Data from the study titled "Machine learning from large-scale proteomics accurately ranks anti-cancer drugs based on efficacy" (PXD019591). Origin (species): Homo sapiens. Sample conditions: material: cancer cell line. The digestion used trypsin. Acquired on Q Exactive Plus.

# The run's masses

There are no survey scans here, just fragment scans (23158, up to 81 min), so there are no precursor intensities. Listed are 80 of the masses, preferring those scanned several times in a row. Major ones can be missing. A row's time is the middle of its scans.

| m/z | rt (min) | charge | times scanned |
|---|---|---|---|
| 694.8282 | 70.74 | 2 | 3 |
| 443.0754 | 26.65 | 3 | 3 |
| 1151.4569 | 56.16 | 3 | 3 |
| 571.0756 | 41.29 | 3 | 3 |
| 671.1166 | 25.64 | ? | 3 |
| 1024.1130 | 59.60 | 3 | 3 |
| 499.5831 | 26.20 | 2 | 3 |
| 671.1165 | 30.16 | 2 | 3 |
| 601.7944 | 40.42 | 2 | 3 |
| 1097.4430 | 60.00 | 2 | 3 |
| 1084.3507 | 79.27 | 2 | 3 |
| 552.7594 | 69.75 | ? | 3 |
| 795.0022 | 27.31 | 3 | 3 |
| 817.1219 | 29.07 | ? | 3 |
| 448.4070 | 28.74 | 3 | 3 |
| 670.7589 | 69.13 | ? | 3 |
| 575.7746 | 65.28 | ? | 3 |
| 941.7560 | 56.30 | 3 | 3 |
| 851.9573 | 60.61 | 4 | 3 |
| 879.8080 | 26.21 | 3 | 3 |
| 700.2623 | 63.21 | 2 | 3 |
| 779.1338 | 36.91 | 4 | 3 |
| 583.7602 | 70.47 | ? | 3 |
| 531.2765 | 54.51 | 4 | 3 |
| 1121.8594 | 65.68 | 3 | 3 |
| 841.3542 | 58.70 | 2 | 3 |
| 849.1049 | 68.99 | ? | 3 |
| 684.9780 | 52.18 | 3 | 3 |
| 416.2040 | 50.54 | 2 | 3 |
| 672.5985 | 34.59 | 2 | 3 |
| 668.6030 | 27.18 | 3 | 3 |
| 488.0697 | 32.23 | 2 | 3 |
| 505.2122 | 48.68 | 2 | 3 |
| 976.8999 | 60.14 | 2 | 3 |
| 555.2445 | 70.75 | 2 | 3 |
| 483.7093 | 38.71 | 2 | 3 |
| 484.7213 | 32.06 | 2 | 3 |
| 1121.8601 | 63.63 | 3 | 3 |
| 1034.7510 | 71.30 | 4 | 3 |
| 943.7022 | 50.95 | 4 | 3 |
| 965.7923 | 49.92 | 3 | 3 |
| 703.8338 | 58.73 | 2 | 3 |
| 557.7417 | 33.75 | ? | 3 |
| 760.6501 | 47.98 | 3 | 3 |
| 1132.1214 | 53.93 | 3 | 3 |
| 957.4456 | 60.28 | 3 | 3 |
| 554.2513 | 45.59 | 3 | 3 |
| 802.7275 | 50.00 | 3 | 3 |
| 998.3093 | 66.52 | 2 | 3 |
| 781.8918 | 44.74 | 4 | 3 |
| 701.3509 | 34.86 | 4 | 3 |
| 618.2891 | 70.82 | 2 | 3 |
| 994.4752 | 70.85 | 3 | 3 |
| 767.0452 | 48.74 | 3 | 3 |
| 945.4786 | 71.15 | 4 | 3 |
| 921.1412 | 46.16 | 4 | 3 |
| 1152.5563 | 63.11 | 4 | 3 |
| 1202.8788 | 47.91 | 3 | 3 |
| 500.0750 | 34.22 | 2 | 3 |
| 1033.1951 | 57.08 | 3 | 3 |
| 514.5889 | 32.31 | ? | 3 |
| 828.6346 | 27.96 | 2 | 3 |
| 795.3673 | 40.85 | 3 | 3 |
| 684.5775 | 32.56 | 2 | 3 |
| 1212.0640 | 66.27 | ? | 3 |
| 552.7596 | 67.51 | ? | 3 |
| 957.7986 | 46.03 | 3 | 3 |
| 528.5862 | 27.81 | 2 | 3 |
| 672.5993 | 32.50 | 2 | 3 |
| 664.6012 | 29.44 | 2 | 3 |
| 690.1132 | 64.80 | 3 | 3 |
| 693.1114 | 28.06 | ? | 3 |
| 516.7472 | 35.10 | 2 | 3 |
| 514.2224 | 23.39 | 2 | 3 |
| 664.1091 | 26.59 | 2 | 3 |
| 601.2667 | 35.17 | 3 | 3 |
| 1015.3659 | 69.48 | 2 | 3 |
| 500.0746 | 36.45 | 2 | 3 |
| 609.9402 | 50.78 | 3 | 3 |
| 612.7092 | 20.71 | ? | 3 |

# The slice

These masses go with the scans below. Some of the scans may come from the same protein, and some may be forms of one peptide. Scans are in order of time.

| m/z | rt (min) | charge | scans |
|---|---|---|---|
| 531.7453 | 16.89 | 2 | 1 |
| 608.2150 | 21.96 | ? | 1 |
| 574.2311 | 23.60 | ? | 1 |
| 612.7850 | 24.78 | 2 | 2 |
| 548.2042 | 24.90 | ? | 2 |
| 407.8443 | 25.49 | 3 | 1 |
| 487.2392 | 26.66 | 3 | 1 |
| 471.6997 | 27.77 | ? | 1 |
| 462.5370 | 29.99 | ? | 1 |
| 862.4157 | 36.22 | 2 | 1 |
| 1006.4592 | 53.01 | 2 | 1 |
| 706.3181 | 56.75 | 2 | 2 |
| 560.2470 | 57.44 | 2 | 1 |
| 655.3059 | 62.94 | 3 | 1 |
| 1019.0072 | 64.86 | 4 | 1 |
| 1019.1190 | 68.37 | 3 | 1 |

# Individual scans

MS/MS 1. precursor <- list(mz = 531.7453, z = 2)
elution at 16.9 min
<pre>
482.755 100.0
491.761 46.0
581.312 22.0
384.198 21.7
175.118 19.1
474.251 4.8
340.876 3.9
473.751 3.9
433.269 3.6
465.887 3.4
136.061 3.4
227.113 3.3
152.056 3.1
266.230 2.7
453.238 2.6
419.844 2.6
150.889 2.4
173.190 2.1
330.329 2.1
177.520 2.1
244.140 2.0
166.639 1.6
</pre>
Ions assigned: 175.118 -> y1+, 227.113 -> b2-NH3+, 244.140 -> b2+, 384.198 -> b4-H3PO4+, 482.755 -> precursor-H3PO4++, 581.312 -> y5+
Best candidate: SRAS(+79.97)PATHR, probability 0.90

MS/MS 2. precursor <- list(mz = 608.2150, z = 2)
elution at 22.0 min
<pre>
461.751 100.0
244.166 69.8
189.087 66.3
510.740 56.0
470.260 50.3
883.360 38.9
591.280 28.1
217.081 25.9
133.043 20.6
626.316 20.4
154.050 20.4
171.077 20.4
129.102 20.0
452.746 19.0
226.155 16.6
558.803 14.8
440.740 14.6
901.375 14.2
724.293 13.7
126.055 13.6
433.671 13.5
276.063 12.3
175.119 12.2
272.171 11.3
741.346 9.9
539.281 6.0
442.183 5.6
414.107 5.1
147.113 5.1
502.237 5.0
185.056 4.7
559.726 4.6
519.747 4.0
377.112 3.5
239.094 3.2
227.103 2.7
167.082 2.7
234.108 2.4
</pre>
Ions assigned: 129.102 -> y1-H2O+, 133.043 -> immonium C(cam), 147.113 -> y1+, 189.087 -> a2+, 217.081 -> b2+, 226.155 -> y2-H2O+, 244.166 -> y2+, 377.112 -> b3+, 470.260 -> y4+, 539.281 -> y5-H3PO4+, 626.316 -> y6-H3PO4+, 724.293 -> y6+, 741.346 -> y7-H3PO4+, 901.375 -> y8-H3PO4+
Best candidate: SEC(+57.02)DSS(+79.97)PEPK, probability 0.90 / SEC(+57.02)DS(+79.97)SPEPK, probability 0.05

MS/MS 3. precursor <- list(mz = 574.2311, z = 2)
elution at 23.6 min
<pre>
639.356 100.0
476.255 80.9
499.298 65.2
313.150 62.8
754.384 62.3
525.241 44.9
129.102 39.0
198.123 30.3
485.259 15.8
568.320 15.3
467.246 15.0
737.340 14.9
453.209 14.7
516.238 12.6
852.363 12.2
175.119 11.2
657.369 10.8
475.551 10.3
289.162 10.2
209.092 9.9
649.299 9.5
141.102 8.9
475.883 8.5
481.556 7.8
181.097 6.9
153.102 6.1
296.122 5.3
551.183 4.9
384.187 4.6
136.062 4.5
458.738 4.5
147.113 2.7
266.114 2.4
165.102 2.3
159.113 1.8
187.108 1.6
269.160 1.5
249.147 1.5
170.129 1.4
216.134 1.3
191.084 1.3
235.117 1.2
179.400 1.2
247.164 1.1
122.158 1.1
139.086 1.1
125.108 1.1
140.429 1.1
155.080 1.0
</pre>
Ions assigned: 175.119 -> y1+, 198.123 -> b2-H3PO4+, 289.162 -> y2+, 313.150 -> b3-H3PO4+, 384.187 -> b4-H3PO4+, 499.298 -> y4+, 525.241 -> precursor-H3PO4++, 551.183 -> b5-H3PO4+, 568.320 -> y5-H3PO4+, 639.356 -> y6-H3PO4+, 737.340 -> y6+, 754.384 -> y7-H3PO4+, 852.363 -> y7+
Best candidate: S(+79.97)KDAS(+79.97)PINR, probability 0.95

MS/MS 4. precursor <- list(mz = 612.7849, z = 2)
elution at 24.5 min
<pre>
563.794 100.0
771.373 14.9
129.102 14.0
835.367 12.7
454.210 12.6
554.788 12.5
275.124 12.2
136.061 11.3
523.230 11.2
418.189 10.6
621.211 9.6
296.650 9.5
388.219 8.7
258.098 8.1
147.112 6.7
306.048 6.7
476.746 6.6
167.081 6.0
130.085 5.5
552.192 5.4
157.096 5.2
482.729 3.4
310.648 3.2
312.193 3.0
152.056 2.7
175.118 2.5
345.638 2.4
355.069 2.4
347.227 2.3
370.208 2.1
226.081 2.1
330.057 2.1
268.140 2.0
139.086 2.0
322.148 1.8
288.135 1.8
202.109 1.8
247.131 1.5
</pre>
Ions assigned: 129.102 -> y1-H2O+, 130.085 -> y1-NH3+, 147.112 -> y1+, 268.140 -> b2+, 322.148 -> b3-NH3+, 347.227 -> y3+, 454.210 -> b4+, 523.230 -> b5-H3PO4+, 563.794 -> precursor-H3PO4++, 621.211 -> b5+, 771.373 -> y6+
Best candidate: (-17.03)-QRADS(+79.97)KESLK, probability 0.95

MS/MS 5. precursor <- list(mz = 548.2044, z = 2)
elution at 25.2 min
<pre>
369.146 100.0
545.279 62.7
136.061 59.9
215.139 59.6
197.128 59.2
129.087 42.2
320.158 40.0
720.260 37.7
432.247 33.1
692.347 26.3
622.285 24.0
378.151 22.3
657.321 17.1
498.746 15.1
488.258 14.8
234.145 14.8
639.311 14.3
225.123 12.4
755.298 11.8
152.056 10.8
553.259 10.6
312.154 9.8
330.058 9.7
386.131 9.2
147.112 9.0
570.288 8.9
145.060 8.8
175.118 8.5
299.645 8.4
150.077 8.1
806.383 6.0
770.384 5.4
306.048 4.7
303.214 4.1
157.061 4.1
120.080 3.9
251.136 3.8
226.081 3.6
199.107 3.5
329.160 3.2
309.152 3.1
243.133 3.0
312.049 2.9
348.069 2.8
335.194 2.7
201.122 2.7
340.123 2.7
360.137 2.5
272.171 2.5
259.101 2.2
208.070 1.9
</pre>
Ions assigned: 147.112 -> y1+, 215.139 -> a2+, 225.123 -> b2-H2O+, 234.145 -> y2+, 243.133 -> b2+, 251.136 -> y5-H3PO4++, 312.154 -> b3-H3PO4+, 335.194 -> y3+, 378.151 -> y7-H3PO4++, 432.247 -> y4+, 755.298 -> y7-H3PO4+
Best candidate: EIS(+79.97)SS(+79.97)PTSK, probability 0.65 / EIS(+79.97)S(+79.97)SPTSK, probability 0.15 / EISS(+79.97)S(+79.97)PTSK, probability 0.15

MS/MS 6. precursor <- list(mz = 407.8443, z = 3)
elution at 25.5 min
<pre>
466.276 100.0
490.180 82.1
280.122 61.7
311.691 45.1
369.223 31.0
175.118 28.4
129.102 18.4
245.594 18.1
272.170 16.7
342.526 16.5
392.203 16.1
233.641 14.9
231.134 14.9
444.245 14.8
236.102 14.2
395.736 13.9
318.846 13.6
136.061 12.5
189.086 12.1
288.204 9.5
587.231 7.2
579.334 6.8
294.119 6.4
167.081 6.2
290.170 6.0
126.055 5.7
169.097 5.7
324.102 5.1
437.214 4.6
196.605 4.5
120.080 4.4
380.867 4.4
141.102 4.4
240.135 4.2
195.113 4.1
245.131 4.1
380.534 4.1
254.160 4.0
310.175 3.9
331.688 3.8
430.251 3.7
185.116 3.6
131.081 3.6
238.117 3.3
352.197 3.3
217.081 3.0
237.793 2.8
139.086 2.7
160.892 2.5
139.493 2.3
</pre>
Ions assigned: 141.102 -> PA-CO internal, 169.097 -> PA internal, 175.118 -> y1+, 185.116 -> y3++, 195.113 -> PP internal, 233.641 -> y4++, 245.594 -> b4-H3PO4++, 254.160 -> y2-H2O+, 272.170 -> y2+, 294.119 -> b5-H3PO4++, 324.102 -> b2+, 352.197 -> y3-NH3+, 369.223 -> y3+, 466.276 -> y4+, 490.180 -> b4-H3PO4+, 587.231 -> b5-H3PO4+
Best candidate: RS(+79.97)PS(+79.97)PAPPPR, probability 0.99

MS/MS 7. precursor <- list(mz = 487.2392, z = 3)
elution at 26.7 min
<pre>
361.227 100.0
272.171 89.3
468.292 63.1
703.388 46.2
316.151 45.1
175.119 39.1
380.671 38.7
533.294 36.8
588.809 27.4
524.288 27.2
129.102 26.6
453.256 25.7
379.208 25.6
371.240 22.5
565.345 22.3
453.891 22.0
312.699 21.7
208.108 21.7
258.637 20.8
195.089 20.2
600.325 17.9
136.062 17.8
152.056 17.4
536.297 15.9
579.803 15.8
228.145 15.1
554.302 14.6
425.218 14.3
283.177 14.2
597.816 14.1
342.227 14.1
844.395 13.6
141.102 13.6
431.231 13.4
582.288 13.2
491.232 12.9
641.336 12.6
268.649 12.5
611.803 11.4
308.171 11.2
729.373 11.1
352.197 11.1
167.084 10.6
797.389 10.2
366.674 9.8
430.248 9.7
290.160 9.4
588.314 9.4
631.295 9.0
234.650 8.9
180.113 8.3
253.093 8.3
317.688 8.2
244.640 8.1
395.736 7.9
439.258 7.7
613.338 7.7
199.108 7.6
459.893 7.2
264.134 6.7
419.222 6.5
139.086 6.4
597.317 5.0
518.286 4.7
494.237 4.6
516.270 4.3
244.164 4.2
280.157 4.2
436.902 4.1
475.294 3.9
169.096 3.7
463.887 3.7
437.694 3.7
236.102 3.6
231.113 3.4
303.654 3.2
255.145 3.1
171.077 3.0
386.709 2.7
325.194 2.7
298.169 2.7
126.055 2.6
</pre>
Ions assigned: 175.119 -> y1+, 228.145 -> b2+, 234.650 -> y4++, 268.649 -> b5-H2O++, 283.177 -> y5++, 308.171 -> b3-NH3+, 317.688 -> y6-H3PO4++, 325.194 -> b3+, 366.674 -> y6++, 371.240 -> y3+, 453.256 -> b4+, 468.292 -> y4+, 536.297 -> b5-H2O+, 554.302 -> b5+, 565.345 -> y5+, 613.338 -> a6+, 641.336 -> b6+, 797.389 -> b8-H3PO4+
Best candidate: RAPQTSSS(+79.97)PPPVR, probability 0.90 / RAPQTSS(+79.97)SPPPVR, probability 0.05

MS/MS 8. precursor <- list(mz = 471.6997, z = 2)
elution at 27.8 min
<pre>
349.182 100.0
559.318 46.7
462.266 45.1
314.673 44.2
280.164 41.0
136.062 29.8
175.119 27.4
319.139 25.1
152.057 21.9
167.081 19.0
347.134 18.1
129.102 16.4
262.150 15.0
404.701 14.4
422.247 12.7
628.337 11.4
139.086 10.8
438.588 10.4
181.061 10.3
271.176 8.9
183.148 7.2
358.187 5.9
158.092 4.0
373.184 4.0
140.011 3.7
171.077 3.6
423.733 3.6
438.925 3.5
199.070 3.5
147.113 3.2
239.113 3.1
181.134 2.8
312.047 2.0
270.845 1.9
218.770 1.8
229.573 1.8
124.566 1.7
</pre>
Ions assigned: 158.092 -> y1-NH3+, 175.119 -> y1+, 199.070 -> b2-H2O+, 262.150 -> y2+, 280.164 -> y5++, 314.673 -> y6-H3PO4++, 349.182 -> y3+, 358.187 -> y7-H3PO4++, 462.266 -> y4+, 559.318 -> y5+, 628.337 -> y6-H3PO4+
Best candidate: ESS(+79.97)PLSSR, probability 0.95

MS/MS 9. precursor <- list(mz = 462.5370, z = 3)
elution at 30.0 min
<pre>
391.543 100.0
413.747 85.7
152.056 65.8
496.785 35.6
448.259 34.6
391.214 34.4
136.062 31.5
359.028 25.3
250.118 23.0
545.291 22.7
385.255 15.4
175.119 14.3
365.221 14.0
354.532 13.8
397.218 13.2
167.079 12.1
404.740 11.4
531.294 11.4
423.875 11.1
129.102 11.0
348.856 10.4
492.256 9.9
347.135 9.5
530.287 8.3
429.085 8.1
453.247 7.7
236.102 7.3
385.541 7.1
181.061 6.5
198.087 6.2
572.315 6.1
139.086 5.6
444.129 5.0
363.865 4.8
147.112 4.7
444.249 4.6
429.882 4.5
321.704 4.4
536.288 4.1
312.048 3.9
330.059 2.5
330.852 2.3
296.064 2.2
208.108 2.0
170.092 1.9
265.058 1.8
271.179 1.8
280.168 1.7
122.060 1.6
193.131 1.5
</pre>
Ions assigned: 175.119 -> y1+, 193.131 -> y3++, 198.087 -> b2-H3PO4+, 271.179 -> y4++, 296.064 -> b2+, 321.704 -> y5++, 365.221 -> y6++, 385.255 -> y3+, 404.740 -> y7-H2O++, 413.747 -> y7++, 448.259 -> y8-H3PO4++, 496.785 -> y9-H3PO4++
Best candidate: QS(+79.97)PS(+79.97)PSTRPIR, probability 0.99

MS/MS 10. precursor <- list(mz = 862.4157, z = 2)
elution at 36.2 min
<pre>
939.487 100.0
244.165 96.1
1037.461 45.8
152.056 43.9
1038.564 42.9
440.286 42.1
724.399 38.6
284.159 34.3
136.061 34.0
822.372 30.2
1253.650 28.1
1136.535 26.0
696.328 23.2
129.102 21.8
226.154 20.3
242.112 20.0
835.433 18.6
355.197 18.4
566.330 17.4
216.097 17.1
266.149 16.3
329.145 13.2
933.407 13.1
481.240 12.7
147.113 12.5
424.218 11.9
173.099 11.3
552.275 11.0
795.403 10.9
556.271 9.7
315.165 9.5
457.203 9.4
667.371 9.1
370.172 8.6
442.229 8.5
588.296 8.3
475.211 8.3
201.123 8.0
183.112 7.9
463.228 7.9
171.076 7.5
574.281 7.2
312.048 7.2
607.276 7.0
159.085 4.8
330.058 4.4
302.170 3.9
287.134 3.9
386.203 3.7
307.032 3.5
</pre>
Ions assigned: 129.102 -> y1-H2O+, 147.113 -> y1+, 183.112 -> b2-H2O+, 201.123 -> b2+, 216.097 -> SQ internal, 226.154 -> y2-H2O+, 244.165 -> y2+, 284.159 -> b3-H2O+, 287.134 -> ASQ internal, 302.170 -> b3+, 315.165 -> SQV internal, 355.197 -> b4-H2O+, 386.203 -> ASQV internal, 440.286 -> y4+, 442.229 -> b5-H2O+, 566.330 -> y6-H3PO4+, 588.296 -> b6+, 667.371 -> y7-H3PO4+, 724.399 -> y8-H3PO4+, 822.372 -> y8+, 933.407 -> y9-NH3+, 939.487 -> y10-H3PO4+, 1037.461 -> y10+, 1136.535 -> y11+, 1253.650 -> y13-H3PO4+
Best candidate: ISTASQVSQGTGS(+79.97)PVPK, probability 0.98

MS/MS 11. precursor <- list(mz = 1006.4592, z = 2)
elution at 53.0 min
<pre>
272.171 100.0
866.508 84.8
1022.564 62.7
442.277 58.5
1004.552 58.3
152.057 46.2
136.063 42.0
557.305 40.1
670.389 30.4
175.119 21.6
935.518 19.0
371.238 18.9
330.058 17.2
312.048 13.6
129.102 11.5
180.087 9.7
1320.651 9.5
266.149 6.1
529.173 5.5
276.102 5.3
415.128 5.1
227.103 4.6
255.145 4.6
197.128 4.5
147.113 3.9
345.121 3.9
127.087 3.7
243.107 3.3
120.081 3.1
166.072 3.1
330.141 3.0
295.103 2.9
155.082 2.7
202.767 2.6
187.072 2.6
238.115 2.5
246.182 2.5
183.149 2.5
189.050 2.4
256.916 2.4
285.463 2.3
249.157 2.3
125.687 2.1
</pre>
Ions assigned: 175.119 -> y1+, 187.072 -> DA internal, 197.128 -> PV internal, 243.107 -> NQ internal, 255.145 -> y2-NH3+, 272.171 -> y2+, 276.102 -> b3+, 330.141 -> SNQ internal, 345.121 -> b4-H2O+, 371.238 -> y3+, 442.277 -> y4+, 557.305 -> y5+, 670.389 -> y6+, 866.508 -> y8+, 1022.564 -> y10-H3PO4+, 1320.651 -> y12+
Best candidate: AGM(+15.99)SSNQSISS(+79.97)PVLDAVPR, probability 0.95

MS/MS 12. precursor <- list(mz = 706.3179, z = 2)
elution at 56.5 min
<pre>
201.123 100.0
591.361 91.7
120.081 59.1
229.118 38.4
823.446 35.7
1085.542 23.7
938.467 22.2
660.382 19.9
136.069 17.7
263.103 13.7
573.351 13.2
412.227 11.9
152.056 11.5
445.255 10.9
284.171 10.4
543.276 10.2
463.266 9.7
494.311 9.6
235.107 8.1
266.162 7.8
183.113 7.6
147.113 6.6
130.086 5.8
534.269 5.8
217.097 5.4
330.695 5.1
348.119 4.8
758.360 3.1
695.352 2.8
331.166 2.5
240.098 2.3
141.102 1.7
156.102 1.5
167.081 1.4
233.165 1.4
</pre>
Ions assigned: 120.081 -> immonium F, 130.086 -> y1-NH3+, 147.113 -> y1+, 201.123 -> a2+, 229.118 -> b2+, 235.107 -> FD-CO internal, 263.103 -> FD internal, 266.162 -> y2-H2O+, 284.171 -> y2+, 330.695 -> y6-H3PO4++, 412.227 -> y7-H3PO4++, 445.255 -> PPLH internal, 494.311 -> y4+, 543.276 -> y9-H3PO4++, 591.361 -> y5+, 660.382 -> y6-H3PO4+, 758.360 -> y6+, 823.446 -> y7-H3PO4+, 938.467 -> y8-H3PO4+, 1085.542 -> y9-H3PO4+
Best candidate: DLFDYS(+79.97)PPLHK, probability 0.99

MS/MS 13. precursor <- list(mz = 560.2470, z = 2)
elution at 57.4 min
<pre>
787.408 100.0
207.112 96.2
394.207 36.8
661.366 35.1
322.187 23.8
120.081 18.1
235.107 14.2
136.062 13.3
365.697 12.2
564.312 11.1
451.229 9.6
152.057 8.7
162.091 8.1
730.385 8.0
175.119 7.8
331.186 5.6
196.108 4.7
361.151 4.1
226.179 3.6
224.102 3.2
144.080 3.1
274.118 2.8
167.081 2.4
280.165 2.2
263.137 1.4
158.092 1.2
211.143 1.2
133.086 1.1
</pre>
Ions assigned: 120.081 -> immonium F, 158.092 -> y1-NH3+, 175.119 -> y1+, 207.112 -> a2+, 211.143 -> PL internal, 235.107 -> b2+, 274.118 -> b3-H2O+, 322.187 -> y2+, 331.186 -> y5++, 361.151 -> b4-H3PO4+, 365.697 -> y6-H3PO4++, 394.207 -> y7-H3PO4++, 451.229 -> y3+, 564.312 -> y4+, 661.366 -> y5+, 730.385 -> y6-H3PO4+, 787.408 -> y7-H3PO4+
Best candidate: SFGS(+79.97)PLEFR, probability 0.99

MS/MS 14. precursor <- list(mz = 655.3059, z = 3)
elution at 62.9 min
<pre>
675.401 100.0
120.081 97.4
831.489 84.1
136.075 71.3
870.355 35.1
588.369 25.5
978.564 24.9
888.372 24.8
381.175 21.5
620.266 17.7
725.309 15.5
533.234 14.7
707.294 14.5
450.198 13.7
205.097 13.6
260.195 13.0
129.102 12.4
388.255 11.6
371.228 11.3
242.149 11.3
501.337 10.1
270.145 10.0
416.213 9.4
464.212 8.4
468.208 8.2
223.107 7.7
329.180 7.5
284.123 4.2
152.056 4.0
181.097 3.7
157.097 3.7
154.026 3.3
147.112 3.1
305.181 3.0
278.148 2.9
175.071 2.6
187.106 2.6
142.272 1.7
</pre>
Ions assigned: 120.081 -> immonium F, 129.102 -> y1-H2O+, 136.075 -> immonium Y, 147.112 -> y1+, 157.097 -> GV internal, 175.071 -> b2+, 187.106 -> VS internal, 205.097 -> FG internal, 242.149 -> LQ internal, 260.195 -> y2+, 284.123 -> PGE internal, 329.180 -> SLQ internal, 371.228 -> y3-NH3+, 381.175 -> PPGE internal, 388.255 -> y3+, 416.213 -> SSLQ internal, 468.208 -> PPGES internal, 501.337 -> y4+, 588.369 -> y5+, 675.401 -> y6+, 725.309 -> b8-H3PO4+, 831.489 -> y8+, 888.372 -> b9-H3PO4+, 978.564 -> y9+
Best candidate: SST(+79.97)PPGESYFGVSSLQLK, probability 0.75 / SSTPPGES(+79.97)YFGVSSLQLK, probability 0.10

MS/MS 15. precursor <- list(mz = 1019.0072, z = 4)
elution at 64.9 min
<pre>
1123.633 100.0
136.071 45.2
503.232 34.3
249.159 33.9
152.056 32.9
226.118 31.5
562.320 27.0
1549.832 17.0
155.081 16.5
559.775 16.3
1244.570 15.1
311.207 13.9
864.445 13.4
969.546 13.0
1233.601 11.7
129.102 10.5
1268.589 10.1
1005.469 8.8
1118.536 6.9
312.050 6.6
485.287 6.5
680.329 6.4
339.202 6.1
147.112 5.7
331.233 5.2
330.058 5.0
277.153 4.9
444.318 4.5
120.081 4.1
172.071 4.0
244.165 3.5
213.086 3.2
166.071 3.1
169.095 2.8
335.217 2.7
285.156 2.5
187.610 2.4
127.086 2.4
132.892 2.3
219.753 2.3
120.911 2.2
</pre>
Ions assigned: 120.081 -> immonium F, 127.086 -> PG-CO internal, 129.102 -> y1-H2O+, 147.112 -> y1+, 155.081 -> PG internal, 169.095 -> PA internal, 213.086 -> PD internal, 226.118 -> PGA internal, 249.159 -> a2+, 277.153 -> b2+, 331.233 -> y3+, 339.202 -> LPGA internal, 444.318 -> y4+, 485.287 -> y9++, 562.320 -> y11++, 969.546 -> y9+, 1123.633 -> y11+, 1549.832 -> y15+
Best candidate: YLPGAITS(+79.97)PDEHILTPDSSFSKSPESLPGPALEDIAIK, probability 0.20 / YLPGAITSPDEHILT(+79.97)PDSSFSKSPESLPGPALEDIAIK, probability 0.10 / YLPGAITSPDEHILTPDSSFSKS(+79.97)PESLPGPALEDIAIK, probability 0.10

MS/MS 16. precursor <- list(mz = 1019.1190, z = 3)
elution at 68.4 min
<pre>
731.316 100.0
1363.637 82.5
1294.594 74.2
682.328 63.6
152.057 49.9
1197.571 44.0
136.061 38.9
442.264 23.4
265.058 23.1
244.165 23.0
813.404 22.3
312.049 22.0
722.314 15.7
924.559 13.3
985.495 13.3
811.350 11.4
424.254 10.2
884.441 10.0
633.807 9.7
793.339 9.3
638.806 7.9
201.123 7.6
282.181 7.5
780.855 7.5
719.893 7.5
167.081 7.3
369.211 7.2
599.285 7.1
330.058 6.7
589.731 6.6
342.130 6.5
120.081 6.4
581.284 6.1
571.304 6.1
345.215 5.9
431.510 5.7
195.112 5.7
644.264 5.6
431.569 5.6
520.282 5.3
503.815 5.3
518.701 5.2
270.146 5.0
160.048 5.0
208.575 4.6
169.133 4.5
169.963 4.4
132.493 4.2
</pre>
Ions assigned: 201.123 -> b2+, 244.165 -> y2+, 265.058 -> S(+79.97)P internal, 270.146 -> b3-H3PO4+, 342.130 -> PED internal, 345.215 -> y3+, 424.254 -> y4-H2O+, 442.264 -> y4+, 571.304 -> y5+, 599.285 -> y11++, 633.807 -> y12-H3PO4++, 682.328 -> y6-NH3+, 722.314 -> y13-H2O++, 731.316 -> y13++, 780.855 -> y14++, 811.350 -> b8-H3PO4+, 813.404 -> y7+, 884.441 -> y8+, 985.495 -> y9+, 1197.571 -> y11+, 1363.637 -> y13-H3PO4+
Best candidate: SLS(+79.97)PEDAESLSVLSVPS(+79.97)PDTANQEPTPK, probability 0.65 / SLSPEDAES(+79.97)LSVLSVPS(+79.97)PDTANQEPTPK, probability 0.10 / SLSPEDAESLS(+79.97)VLSVPS(+79.97)PDTANQEPTPK, probability 0.10 / S(+79.97)LSPEDAESLSVLSVPS(+79.97)PDTANQEPTPK, probability 0.05

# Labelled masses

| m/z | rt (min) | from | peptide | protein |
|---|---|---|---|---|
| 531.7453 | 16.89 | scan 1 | SRAS(+79.97)PATHR | SRRM2 |
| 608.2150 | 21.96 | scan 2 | SEC(+57.02)DSS(+79.97)PEPK (site uncertain) | SRRM2 |
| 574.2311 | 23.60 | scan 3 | S(+79.97)KDAS(+79.97)PINR | PRP4K |
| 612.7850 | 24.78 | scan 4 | (-17.03)-QRADS(+79.97)KESLK | MAP1A |
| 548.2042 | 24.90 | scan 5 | EIS(+79.97)SS(+79.97)PTSK (site uncertain) | SRRM2 |
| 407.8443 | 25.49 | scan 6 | RS(+79.97)PS(+79.97)PAPPPR | SRRM1 |
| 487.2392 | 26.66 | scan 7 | RAPQTSSS(+79.97)PPPVR (site uncertain) | SRRM1 |
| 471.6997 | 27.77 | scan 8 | ESS(+79.97)PLSSR | LPIN1 |
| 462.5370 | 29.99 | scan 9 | QS(+79.97)PS(+79.97)PSTRPIR | SRRM1 |
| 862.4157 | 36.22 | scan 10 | ISTASQVSQGTGS(+79.97)PVPK | YEATS2 |
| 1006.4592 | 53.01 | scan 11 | AGM(+15.99)SSNQSISS(+79.97)PVLDAVPR | SRRM2 |
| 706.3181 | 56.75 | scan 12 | DLFDYS(+79.97)PPLHK | BCLAF1 |
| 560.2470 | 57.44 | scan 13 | SFGS(+79.97)PLEFR | SRRM2 |
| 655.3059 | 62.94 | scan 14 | SST(+79.97)PPGESYFGVSSLQLK (site uncertain) | SRRM2 |
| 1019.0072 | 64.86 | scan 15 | YLPGAITS(+79.97)PDEHILTPDSSFSKSPESLPGPALEDIAIK (only a guess) | MAP1A, if the peptide is right |
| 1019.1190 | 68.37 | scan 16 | SLS(+79.97)PEDAESLSVLSVPS(+79.97)PDTANQEPTPK (site uncertain) | MAP1A |

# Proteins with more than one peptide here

- Scans 1, 2, 5, 11, 13 and 14: 6 peptides of Serine/arginine repetitive matrix protein 2 (SRRM2, Q9UQ35). These scans cover residues 452-460, 1041-1058, 1326-1334, 1394-1412, 1478-1487 and 1866-1874 of its 2752 residues.
- Scans 4 and 16: 2 peptides of Microtubule-associated protein 1A (MAP1A, P78559). These scans cover residues 315-324 and 1144-1171 of its 2803 residues. Scan 15 may belong here too.
- Scans 6, 7 and 9: 3 peptides of Serine/arginine repetitive matrix protein 1 (SRRM1, Q8IYB3). These scans cover residues 559-568, 689-701 and 712-722 of its 904 residues.